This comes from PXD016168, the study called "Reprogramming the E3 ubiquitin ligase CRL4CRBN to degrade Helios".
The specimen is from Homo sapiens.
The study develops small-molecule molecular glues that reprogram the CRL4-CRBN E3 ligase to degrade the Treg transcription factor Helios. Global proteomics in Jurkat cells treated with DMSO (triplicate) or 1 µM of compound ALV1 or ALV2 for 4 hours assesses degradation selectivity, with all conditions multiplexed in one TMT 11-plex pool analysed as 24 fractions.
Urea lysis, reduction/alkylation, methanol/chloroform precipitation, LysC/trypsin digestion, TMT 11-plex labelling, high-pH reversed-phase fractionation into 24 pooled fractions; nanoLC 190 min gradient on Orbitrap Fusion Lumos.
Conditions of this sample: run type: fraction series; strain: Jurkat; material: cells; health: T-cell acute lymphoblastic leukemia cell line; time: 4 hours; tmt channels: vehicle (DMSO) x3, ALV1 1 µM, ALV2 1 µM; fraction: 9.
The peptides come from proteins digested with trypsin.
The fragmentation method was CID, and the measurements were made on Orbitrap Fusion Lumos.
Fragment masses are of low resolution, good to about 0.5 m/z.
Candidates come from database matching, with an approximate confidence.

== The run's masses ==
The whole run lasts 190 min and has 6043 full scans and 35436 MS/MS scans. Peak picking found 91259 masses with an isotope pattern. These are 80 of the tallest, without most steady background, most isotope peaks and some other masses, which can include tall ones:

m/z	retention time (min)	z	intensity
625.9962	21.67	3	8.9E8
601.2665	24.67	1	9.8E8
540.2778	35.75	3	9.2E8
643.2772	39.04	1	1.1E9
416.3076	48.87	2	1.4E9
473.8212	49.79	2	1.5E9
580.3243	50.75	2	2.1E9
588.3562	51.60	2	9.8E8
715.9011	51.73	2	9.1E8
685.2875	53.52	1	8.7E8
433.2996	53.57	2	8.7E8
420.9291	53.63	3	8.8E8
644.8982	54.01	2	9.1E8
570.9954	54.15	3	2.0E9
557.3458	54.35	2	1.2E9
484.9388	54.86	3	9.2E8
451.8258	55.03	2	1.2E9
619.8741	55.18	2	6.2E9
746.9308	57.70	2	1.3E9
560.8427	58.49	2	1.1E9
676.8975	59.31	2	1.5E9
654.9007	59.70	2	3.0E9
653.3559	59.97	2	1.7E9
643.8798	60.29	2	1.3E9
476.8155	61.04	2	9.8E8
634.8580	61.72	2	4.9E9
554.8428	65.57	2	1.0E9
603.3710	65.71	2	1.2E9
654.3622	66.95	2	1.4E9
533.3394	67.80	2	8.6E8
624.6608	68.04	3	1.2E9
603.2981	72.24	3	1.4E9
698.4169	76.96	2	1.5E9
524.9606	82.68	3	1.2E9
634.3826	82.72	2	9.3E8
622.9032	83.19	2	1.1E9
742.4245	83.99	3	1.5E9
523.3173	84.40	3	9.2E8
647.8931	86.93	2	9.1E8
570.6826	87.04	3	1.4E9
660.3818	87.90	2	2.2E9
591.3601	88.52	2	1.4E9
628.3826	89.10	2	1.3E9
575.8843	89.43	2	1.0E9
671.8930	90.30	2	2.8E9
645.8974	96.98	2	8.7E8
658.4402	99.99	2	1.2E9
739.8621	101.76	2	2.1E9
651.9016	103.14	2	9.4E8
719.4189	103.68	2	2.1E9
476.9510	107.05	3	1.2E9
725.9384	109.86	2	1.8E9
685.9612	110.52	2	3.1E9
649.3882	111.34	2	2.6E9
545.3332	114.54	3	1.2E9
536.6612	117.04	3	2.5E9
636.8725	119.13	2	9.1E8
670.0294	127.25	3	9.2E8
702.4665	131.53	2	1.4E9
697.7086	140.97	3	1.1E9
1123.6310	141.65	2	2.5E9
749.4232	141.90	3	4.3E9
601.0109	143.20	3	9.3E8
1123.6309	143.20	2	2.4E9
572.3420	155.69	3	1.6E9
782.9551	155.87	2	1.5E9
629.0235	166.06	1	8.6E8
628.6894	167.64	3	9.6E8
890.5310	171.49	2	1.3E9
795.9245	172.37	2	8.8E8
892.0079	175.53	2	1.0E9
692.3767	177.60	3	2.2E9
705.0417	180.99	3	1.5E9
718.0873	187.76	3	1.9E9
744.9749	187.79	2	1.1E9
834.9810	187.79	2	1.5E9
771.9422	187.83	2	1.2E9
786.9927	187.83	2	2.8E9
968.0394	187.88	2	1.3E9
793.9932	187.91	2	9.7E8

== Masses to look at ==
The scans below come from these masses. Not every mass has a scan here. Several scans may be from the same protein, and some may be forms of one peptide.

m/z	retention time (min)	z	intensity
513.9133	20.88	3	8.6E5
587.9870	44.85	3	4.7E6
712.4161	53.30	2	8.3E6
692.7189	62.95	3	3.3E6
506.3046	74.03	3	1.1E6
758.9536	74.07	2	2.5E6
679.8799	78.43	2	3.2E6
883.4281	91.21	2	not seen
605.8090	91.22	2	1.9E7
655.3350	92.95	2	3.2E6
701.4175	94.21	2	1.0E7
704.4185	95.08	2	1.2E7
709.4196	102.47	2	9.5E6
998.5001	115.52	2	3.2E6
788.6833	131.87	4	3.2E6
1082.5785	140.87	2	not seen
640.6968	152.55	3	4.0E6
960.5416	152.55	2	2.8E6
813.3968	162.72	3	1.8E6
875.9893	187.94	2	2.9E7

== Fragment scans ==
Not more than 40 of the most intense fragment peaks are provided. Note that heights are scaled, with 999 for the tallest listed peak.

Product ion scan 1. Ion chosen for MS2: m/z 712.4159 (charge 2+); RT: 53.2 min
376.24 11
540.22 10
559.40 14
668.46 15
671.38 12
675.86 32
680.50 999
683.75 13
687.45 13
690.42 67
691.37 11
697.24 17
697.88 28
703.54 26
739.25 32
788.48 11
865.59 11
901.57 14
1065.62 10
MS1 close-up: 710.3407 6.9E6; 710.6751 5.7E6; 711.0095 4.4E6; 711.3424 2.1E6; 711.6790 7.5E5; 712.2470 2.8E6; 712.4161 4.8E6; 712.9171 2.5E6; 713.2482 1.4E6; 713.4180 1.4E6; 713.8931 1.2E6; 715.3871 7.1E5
Candidates:
1) (+229.16)-ESLQTLM(+15.99)K(+229.16) - very likely
Protein: Mediator of RNA polymerase II transcription subunit 29 (MED29, Q9NX70)
Labelled peaks:
- 559.40: b3
- 687.45: b4
- 703.54: parent-H2O++
- 788.48: b5
- 901.57: b6

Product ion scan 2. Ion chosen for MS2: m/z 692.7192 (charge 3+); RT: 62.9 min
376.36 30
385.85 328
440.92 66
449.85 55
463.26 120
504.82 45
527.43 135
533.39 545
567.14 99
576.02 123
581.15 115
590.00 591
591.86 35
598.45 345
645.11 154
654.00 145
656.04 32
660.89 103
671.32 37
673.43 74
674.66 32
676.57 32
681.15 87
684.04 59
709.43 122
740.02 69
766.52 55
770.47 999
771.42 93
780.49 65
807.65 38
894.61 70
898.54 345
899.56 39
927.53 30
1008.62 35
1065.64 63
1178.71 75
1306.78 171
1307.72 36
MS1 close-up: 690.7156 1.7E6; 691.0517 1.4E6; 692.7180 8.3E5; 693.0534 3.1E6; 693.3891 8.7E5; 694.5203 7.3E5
Candidates:
1) (+229.16)-TPVAPAQNGIQPPISNSR - near certain
Protein: Tubulin--tyrosine ligase (TTL, Q8NG68)
Labelled peaks:
- 376.36: y3
- 385.85: y7++
- 449.85: y8++
- 463.26: y4
- 504.82: b8++
- 527.43: b3
- 533.39: b9++
- 581.15: b10-H2O++
- 590.00: b10++
- 591.86: y11++
- 598.45: b4
- 645.11: b11-H2O++
- 654.00: b11++
- 656.04: y12++
- 673.43: y6
- 740.02: y14++
- 766.52: b6
- 770.47: y7
- 771.42: y7 13C
- 807.65: b14++
- 894.61: b7
- 898.54: y8
- 899.56: y8 13C
- 1008.62: b8
- 1065.64: b9
- 1178.71: b10
- 1306.78: b11
- 1307.72: b11 13C

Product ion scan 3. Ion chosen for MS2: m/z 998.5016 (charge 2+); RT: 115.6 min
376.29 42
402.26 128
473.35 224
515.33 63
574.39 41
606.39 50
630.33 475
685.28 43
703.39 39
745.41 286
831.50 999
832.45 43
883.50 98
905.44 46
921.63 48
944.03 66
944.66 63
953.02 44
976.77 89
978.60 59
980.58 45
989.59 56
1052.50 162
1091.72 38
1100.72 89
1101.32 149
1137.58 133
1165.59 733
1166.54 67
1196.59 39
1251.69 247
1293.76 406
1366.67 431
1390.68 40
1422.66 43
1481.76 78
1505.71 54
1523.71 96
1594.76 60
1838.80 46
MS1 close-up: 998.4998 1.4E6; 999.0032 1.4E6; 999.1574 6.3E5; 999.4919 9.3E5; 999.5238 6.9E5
Candidates:
1) (+229.16)-GDLN(+0.98)DC(+57.02)FIPC(+57.02)TPK(+229.16) - near certain
Protein: C-1-tetrahydrofolate synthase, cytoplasmic (MTHFD1, P11586)
Labelled peaks:
- 376.29: y1
- 402.26: b2
- 473.35: y2
- 515.33: b3
- 574.39: y3
- 630.33: b4
- 745.41: b5
- 831.50: y5
- 832.45: y5 13C
- 905.44: b6
- 944.66: y6
- 989.59: parent-H2O++
- 1052.50: b7
- 1091.72: y7
- 1137.58: a8
- 1165.59: b8
- 1166.54: b8 13C
- 1251.69: y8
- 1366.67: y9
- 1422.66: b10
- 1481.76: y10
- 1505.71: b11-H2O
- 1523.71: b11
- 1594.76: y11

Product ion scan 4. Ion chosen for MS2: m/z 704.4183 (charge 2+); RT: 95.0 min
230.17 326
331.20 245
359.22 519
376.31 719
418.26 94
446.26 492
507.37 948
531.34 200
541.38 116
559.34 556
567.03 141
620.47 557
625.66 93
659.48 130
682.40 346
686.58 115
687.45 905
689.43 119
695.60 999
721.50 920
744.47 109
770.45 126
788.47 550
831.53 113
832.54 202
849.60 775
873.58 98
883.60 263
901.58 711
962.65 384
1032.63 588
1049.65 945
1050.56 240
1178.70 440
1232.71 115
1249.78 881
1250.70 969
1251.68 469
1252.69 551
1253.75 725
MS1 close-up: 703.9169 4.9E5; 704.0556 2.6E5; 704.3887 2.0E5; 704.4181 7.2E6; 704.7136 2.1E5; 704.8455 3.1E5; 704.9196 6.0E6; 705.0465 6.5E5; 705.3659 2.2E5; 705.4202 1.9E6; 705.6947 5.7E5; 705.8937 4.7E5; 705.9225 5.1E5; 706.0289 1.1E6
Relative to scan 1, this peptide measures about 16.00 Da lighter. Recurring here: that scan's b3, b4, b5 and b6.
Candidates:
1) (+229.16)-ESLQTLMK(+229.16) - near certain
Protein: Mediator of RNA polymerase II transcription subunit 29 (MED29, Q9NX70)
Labelled peaks:
- 331.20: a1
- 359.22: b1
- 376.31: y1
- 418.26: a2
- 446.26: b2
- 507.37: y2
- 531.34: a3
- 541.38: b3-H2O
- 559.34: b3
- 620.47: y3
- 659.48: a4
- 687.45: b4
- 695.60: parent-H2O++
- 721.50: y4
- 770.45: b5-H2O
- 788.47: b5
- 831.53: y5-H2O
- 832.54: y5-NH3
- 849.60: y5
- 873.58: a6
- 883.60: b6-H2O
- 901.58: b6
- 962.65: y6
- 1032.63: b7
- 1049.65: y7
- 1050.56: y7 13C

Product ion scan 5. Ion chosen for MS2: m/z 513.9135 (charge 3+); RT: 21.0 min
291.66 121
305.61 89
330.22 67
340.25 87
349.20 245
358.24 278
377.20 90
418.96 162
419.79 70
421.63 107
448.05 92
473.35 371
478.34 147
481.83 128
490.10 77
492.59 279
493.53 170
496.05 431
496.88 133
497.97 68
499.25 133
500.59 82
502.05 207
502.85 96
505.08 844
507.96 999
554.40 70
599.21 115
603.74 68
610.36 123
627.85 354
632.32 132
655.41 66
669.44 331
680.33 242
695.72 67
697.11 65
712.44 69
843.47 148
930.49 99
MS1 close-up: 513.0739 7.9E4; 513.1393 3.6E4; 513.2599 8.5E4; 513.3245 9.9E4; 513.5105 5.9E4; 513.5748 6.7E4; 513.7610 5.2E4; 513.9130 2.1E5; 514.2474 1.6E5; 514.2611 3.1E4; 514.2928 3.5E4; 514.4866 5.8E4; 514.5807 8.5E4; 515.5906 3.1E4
Candidates:
1) (+229.16)-NEHSYC(+57.02)TMIR - near certain
Protein: Small ribosomal subunit protein mS39 (PTCD3, Q96EY7)
Labelled peaks:
- 305.61: b3++
- 349.20: b4++
- 473.35: b2
- 507.96: parent-H2O+++
- 599.21: y9++
- 610.36: b3
- 669.44: a4
- 680.33: y5
- 843.47: y6
- 930.49: y7

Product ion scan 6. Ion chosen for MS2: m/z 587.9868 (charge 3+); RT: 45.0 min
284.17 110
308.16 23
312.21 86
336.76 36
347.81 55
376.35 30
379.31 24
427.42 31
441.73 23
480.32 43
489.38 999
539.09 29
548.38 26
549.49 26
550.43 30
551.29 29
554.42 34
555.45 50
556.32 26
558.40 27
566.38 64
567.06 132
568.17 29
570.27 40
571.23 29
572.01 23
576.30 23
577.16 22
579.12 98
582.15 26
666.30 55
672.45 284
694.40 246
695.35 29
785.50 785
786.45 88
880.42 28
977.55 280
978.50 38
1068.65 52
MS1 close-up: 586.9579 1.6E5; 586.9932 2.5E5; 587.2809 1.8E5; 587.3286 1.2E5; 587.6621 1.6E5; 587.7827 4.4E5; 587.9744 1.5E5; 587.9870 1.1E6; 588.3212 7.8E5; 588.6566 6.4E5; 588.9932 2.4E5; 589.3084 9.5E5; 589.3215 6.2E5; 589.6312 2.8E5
Candidates:
1) (+229.16)-GGTLGGIPGEPAVDHR - very likely
Protein: Protein FAM193B (FAM193B, Q96PV7)
Labelled peaks:
- 312.21: y2
- 347.81: y6++
- 441.73: b8++
- 480.32: y9-H2O++
- 489.38: y9++
- 558.40: b4
- 672.45: b6
- 694.40: y6
- 695.35: y6 13C
- 785.50: b7
- 786.45: b7 13C
- 880.42: y8
- 977.55: y9
- 978.50: y9 13C
- 1068.65: b10

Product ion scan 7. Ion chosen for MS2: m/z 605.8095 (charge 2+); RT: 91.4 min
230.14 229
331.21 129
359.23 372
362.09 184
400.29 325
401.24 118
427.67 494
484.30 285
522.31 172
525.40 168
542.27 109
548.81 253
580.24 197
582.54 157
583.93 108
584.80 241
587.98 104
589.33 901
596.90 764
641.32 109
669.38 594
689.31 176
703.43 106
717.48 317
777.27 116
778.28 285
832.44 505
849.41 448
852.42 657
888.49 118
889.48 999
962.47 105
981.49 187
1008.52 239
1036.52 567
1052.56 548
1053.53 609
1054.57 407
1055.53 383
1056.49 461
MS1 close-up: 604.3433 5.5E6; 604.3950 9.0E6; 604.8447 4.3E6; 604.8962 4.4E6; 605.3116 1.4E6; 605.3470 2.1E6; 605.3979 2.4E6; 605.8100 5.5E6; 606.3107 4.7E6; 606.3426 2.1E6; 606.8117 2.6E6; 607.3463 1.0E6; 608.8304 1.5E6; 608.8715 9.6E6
Candidates:
1) (+229.16)-EYFYGFR - near certain
Protein: Polyribonucleotide 5'-hydroxyl-kinase Clp1 (CLP1, Q92989)
Labelled peaks:
- 331.21: a1
- 359.23: b1
- 522.31: b2
- 542.27: y4
- 596.90: parent-H2O++
- 641.32: a3
- 669.38: b3
- 689.31: y5
- 832.44: b4
- 852.42: y6
- 889.48: b5
- 1008.52: a6
- 1036.52: b6

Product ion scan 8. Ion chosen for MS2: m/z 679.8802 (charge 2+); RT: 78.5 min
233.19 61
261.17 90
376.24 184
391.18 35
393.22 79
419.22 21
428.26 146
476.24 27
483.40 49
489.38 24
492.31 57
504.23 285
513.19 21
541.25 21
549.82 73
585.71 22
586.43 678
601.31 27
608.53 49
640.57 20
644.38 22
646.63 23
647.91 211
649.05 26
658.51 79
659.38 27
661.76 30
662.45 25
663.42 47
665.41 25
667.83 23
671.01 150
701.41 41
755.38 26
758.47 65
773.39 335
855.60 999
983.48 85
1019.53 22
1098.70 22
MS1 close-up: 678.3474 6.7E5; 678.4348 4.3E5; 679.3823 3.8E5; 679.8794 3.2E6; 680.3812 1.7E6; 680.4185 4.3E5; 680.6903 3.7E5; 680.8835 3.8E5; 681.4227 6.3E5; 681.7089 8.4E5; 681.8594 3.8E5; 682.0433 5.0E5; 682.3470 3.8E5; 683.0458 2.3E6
Candidates:
1) LFDQPGDPLK(+229.16) - near certain
Protein: Small ribosomal subunit protein mS39 (PTCD3, Q96EY7)
Labelled peaks:
- 233.19: a2
- 261.17: b2
- 376.24: b3 or y1
- 428.26: y6++
- 476.24: a4
- 489.38: y2
- 492.31: y7++
- 504.23: b4
- 549.82: y8++
- 586.43: y3
- 601.31: b5
- 671.01: parent-H2O++
- 701.41: y4
- 755.38: b7-H2O
- 758.47: y5
- 773.39: b7
- 855.60: y6
- 983.48: b9
- 1098.70: y8

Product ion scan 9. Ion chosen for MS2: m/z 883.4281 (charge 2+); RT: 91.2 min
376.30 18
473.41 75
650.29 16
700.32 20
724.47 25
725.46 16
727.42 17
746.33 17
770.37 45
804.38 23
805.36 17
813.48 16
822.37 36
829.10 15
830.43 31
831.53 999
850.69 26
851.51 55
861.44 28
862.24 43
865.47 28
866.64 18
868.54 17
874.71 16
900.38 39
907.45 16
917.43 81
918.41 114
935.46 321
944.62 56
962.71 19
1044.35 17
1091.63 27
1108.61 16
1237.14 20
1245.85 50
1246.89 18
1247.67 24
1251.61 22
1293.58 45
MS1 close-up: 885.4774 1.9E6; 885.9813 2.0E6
Against scan 3, this peptide measures about 230.15 Da lighter. Recurring here: scan 3's y1, y2, y5, y6, y7 and y8. Moved by the same mass: that scan's b7 to 822.37, b8 to 935.46, b11 to 1293.58.
Candidates:
1) GDLNDC(+57.02)FIPC(+57.02)TPK(+229.16) - near certain
Protein: C-1-tetrahydrofolate synthase, cytoplasmic (MTHFD1, P11586)
Labelled peaks:
- 376.30: y1
- 473.41: y2
- 804.38: b7-H2O
- 822.37: b7
- 831.53: y5
- 917.43: b8-H2O
- 918.41: b8-NH3
- 935.46: b8
- 944.62: y6
- 1091.63: y7
- 1251.61: y8
- 1293.58: b11

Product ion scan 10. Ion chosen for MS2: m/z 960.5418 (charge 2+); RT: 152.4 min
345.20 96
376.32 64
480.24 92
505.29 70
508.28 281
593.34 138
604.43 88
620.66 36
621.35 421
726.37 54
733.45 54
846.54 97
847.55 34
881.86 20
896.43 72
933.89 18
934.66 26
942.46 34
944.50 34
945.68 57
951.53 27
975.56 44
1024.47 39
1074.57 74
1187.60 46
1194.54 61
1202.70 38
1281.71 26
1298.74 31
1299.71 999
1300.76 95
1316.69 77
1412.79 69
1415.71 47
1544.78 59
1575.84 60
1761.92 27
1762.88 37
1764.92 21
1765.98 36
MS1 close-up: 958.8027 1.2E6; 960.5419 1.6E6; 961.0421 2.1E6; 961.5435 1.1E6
Candidates:
1) (+229.16)-DYIPGAEVLEVEK(+229.16) - near certain
Protein: Protein SDA1 homolog (SDAD1, Q9NVU7)
Labelled peaks:
- 345.20: b1
- 376.32: y1
- 480.24: a2
- 505.29: y2
- 508.28: b2
- 593.34: a3
- 604.43: y3
- 621.35: b3
- 733.45: y4
- 846.54: y5
- 847.55: y5 13C
- 945.68: y6
- 951.53: parent-H2O++
- 975.56: b7
- 1187.60: b9
- 1202.70: y9
- 1281.71: y10-H2O
- 1298.74: b10-H2O
- 1299.71: y10
- 1300.76: y10 13C
- 1316.69: b10
- 1412.79: y11
- 1415.71: b11
- 1544.78: b12
- 1575.84: y12

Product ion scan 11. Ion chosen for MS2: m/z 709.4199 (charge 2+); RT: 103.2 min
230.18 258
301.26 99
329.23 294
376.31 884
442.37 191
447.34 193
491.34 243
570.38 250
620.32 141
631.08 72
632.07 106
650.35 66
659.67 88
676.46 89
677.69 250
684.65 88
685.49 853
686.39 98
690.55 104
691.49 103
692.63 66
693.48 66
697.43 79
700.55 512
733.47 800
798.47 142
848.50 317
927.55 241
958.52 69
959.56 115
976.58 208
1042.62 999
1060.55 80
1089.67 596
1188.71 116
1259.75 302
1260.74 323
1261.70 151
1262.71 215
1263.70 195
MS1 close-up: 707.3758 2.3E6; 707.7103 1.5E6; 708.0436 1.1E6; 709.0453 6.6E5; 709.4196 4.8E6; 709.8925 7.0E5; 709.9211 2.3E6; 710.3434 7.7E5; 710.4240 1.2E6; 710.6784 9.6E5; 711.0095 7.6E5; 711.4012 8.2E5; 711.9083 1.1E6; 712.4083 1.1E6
Candidates:
1) (+229.16)-VLQDLEDK(+229.16) - near certain
Protein: Pleckstrin homology domain-containing family A member 7 (PLEKHA7, Q6IQ23)
Labelled peaks:
- 301.26: a1
- 329.23: b1
- 376.31: y1
- 442.37: b2
- 491.34: y2
- 570.38: b3
- 620.32: y3
- 685.49: b4
- 686.39: b4 13C
- 700.55: parent-H2O++
- 733.47: y4
- 798.47: b5
- 848.50: y5
- 927.55: b6
- 958.52: y6-H2O
- 959.56: y6-NH3
- 976.58: y6
- 1042.62: b7
- 1089.67: y7

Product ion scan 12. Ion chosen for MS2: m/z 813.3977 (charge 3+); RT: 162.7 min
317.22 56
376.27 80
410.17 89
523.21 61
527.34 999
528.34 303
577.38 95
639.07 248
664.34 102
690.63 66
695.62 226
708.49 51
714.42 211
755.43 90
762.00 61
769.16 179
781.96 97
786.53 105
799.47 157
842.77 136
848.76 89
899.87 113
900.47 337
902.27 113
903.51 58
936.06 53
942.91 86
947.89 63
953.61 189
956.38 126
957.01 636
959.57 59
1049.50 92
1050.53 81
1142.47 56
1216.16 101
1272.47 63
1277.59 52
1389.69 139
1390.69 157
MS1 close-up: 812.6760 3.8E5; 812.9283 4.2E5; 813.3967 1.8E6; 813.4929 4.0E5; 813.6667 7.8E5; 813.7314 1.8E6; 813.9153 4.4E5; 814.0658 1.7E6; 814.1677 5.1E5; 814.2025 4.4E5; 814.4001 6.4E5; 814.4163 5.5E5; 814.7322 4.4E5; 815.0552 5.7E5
Candidates:
1) (+229.16)-SPYSPAEEDALFM(+15.99)DLPTGPR - very likely
Protein: Pleckstrin homology domain-containing family A member 7 (PLEKHA7, Q6IQ23)
Labelled peaks:
- 317.22: b1
- 527.34: y5
- 528.34: y5 13C
- 577.38: b3
- 639.07: b10++
- 664.34: b4
- 695.62: b11++
- 755.43: y7
- 769.16: b12++
- 842.77: b13++
- 899.87: b14++
- 956.38: b15++
- 1049.50: y9
- 1389.69: b11

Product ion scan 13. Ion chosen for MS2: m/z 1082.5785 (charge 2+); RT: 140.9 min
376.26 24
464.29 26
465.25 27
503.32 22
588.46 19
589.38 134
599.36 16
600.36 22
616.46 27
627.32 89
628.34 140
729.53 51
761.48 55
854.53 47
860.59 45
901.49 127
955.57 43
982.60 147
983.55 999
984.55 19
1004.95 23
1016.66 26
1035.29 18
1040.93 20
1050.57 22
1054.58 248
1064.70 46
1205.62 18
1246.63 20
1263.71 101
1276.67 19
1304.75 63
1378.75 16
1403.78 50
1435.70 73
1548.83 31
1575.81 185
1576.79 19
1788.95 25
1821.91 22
Candidates:
1) (+229.16)-IC(+57.02)ILGDC(+57.02)SGVVGDGGVK(+229.16) - near certain
Protein: Zinc phosphodiesterase ELAC protein 1 (ELAC1, Q9H777)
Labelled peaks:
- 376.26: y1
- 503.32: b2
- 588.46: a3
- 589.38: y4
- 616.46: b3
- 729.53: b4
- 761.48: y6
- 860.59: y7
- 901.49: b6
- 1016.66: y9
- 1205.62: b9
- 1246.63: y11-NH3
- 1263.71: y11
- 1304.75: b10
- 1378.75: y12
- 1403.78: b11
- 1435.70: y13
- 1548.83: y14
- 1575.81: b13
- 1576.79: b13 13C
- 1788.95: b16
- 1821.91: y16

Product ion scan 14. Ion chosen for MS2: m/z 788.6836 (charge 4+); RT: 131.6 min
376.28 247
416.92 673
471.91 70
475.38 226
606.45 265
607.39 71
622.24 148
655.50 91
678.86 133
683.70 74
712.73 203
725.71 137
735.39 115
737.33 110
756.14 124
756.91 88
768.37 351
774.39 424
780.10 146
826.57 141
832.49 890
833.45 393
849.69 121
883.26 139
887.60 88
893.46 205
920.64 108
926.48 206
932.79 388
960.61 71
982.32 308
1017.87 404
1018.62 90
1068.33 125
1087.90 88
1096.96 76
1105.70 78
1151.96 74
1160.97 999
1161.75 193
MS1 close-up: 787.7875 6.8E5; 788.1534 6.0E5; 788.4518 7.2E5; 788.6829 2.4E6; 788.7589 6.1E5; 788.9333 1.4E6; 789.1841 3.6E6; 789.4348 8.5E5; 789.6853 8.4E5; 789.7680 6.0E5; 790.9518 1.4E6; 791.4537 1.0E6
Candidates:
1) TAHLDEEVNK(+229.16)GDILVVATGQPEMVK(+229.16) - near certain
Protein: C-1-tetrahydrofolate synthase, cytoplasmic (MTHFD1, P11586)
Labelled peaks:
- 376.28: y1
- 416.92: y5++
- 471.91: y6-H2O++
- 475.38: y2
- 606.45: y3
- 607.39: y3 13C
- 622.24: b15+++
- 678.86: b17+++
- 683.70: b10++
- 712.73: b18+++ or b11++
- 735.39: y4
- 768.37: a7 or b20-H2O+++
- 774.39: b20+++
- 826.57: b13++
- 832.49: y5
- 833.45: y5 13C
- 849.69: b22+++
- 883.26: b14++
- 893.46: y15++ or b23+++
- 926.48: b24+++
- 932.79: b15++
- 960.61: y6
- 982.32: b16++
- 1017.87: b17++ or y24+++
- 1068.33: b18++
- 1096.96: b19++
- 1160.97: b20++

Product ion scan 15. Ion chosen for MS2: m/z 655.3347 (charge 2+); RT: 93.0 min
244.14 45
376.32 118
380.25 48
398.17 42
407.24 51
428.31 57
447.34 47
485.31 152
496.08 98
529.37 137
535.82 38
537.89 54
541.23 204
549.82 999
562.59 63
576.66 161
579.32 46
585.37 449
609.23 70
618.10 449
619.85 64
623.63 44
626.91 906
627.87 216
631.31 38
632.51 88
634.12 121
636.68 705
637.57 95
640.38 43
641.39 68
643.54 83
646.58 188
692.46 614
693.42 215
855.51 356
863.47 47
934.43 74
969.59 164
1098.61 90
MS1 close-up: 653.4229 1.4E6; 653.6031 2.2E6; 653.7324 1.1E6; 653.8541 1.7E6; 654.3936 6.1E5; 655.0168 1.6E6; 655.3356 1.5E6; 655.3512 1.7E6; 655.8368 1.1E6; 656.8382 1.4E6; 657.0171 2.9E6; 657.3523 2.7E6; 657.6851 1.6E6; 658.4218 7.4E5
Candidates: not identified

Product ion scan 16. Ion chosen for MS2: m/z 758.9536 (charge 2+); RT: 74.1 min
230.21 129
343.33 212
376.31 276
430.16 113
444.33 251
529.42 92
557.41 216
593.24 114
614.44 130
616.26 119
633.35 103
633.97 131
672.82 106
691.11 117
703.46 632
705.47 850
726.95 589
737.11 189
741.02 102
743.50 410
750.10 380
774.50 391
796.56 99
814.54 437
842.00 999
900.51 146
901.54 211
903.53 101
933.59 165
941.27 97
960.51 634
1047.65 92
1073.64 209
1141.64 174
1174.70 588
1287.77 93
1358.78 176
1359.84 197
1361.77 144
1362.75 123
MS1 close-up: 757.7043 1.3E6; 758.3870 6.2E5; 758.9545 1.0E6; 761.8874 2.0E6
Candidates:
1) (+229.16)-ITIGQ(+0.98)APTEK(+229.16) - near certain
Protein: C-1-tetrahydrofolate synthase, cytoplasmic (MTHFD1, P11586)
Labelled peaks:
- 343.33: b1
- 376.31: y1
- 444.33: b2
- 529.42: a3
- 557.41: b3
- 614.44: b4
- 703.46: y4
- 743.50: b5
- 750.10: parent-H2O++
- 774.50: y5
- 796.56: b6-H2O
- 814.54: b6
- 903.53: y6
- 960.51: y7
- 1073.64: y8
- 1141.64: b9
- 1174.70: y9

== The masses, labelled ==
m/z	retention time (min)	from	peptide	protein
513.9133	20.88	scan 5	(+229.16)-NEHSYC(+57.02)TMIR	PTCD3
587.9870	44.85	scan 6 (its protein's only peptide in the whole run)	(+229.16)-GGTLGGIPGEPAVDHR	FAM193B (rests on one peptide)
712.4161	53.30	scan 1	(+229.16)-ESLQTLM(+15.99)K(+229.16)	MED29
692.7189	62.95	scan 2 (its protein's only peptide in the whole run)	(+229.16)-TPVAPAQNGIQPPISNSR	TTL (rests on one peptide)
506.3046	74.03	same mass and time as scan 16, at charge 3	(+229.16)-ITIGQ(+0.98)APTEK(+229.16)	MTHFD1
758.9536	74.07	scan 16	(+229.16)-ITIGQ(+0.98)APTEK(+229.16)	MTHFD1
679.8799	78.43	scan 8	LFDQPGDPLK(+229.16)	PTCD3
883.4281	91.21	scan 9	GDLNDC(+57.02)FIPC(+57.02)TPK(+229.16)	MTHFD1
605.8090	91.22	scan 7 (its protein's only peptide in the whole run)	(+229.16)-EYFYGFR	CLP1 (rests on one peptide)
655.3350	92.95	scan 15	unknown	-
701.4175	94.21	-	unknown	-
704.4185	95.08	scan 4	(+229.16)-ESLQTLMK(+229.16)	MED29
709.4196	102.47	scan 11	(+229.16)-VLQDLEDK(+229.16)	PLEKHA7
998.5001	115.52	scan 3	(+229.16)-GDLN(+0.98)DC(+57.02)FIPC(+57.02)TPK(+229.16)	MTHFD1
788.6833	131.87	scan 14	TAHLDEEVNK(+229.16)GDILVVATGQPEMVK(+229.16)	MTHFD1
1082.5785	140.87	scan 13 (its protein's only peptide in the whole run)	(+229.16)-IC(+57.02)ILGDC(+57.02)SGVVGDGGVK(+229.16)	ELAC1 (rests on one peptide)
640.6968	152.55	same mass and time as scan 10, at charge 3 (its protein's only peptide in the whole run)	(+229.16)-DYIPGAEVLEVEK(+229.16)	SDAD1 (rests on one peptide)
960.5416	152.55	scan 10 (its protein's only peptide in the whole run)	(+229.16)-DYIPGAEVLEVEK(+229.16)	SDAD1 (rests on one peptide)
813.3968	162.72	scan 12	(+229.16)-SPYSPAEEDALFM(+15.99)DLPTGPR	PLEKHA7
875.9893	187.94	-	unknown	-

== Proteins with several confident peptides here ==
- Scans 3, 9, 14 and 16: 3 peptides of C-1-tetrahydrofolate synthase, cytoplasmic (MTHFD1, P11586). These scans cover residues 138-150, 199-223 and 544-553 of its 935 residues.
- Scans 5 and 8: 2 peptides of Small ribosomal subunit protein mS39 (PTCD3, Q96EY7). These scans cover residues 255-264 and 378-387 of its 689 residues.
- Scans 11 and 12: 2 peptides of Pleckstrin homology domain-containing family A member 7 (PLEKHA7, Q6IQ23). These scans cover residues 363-382 and 704-711 of its 1121 residues.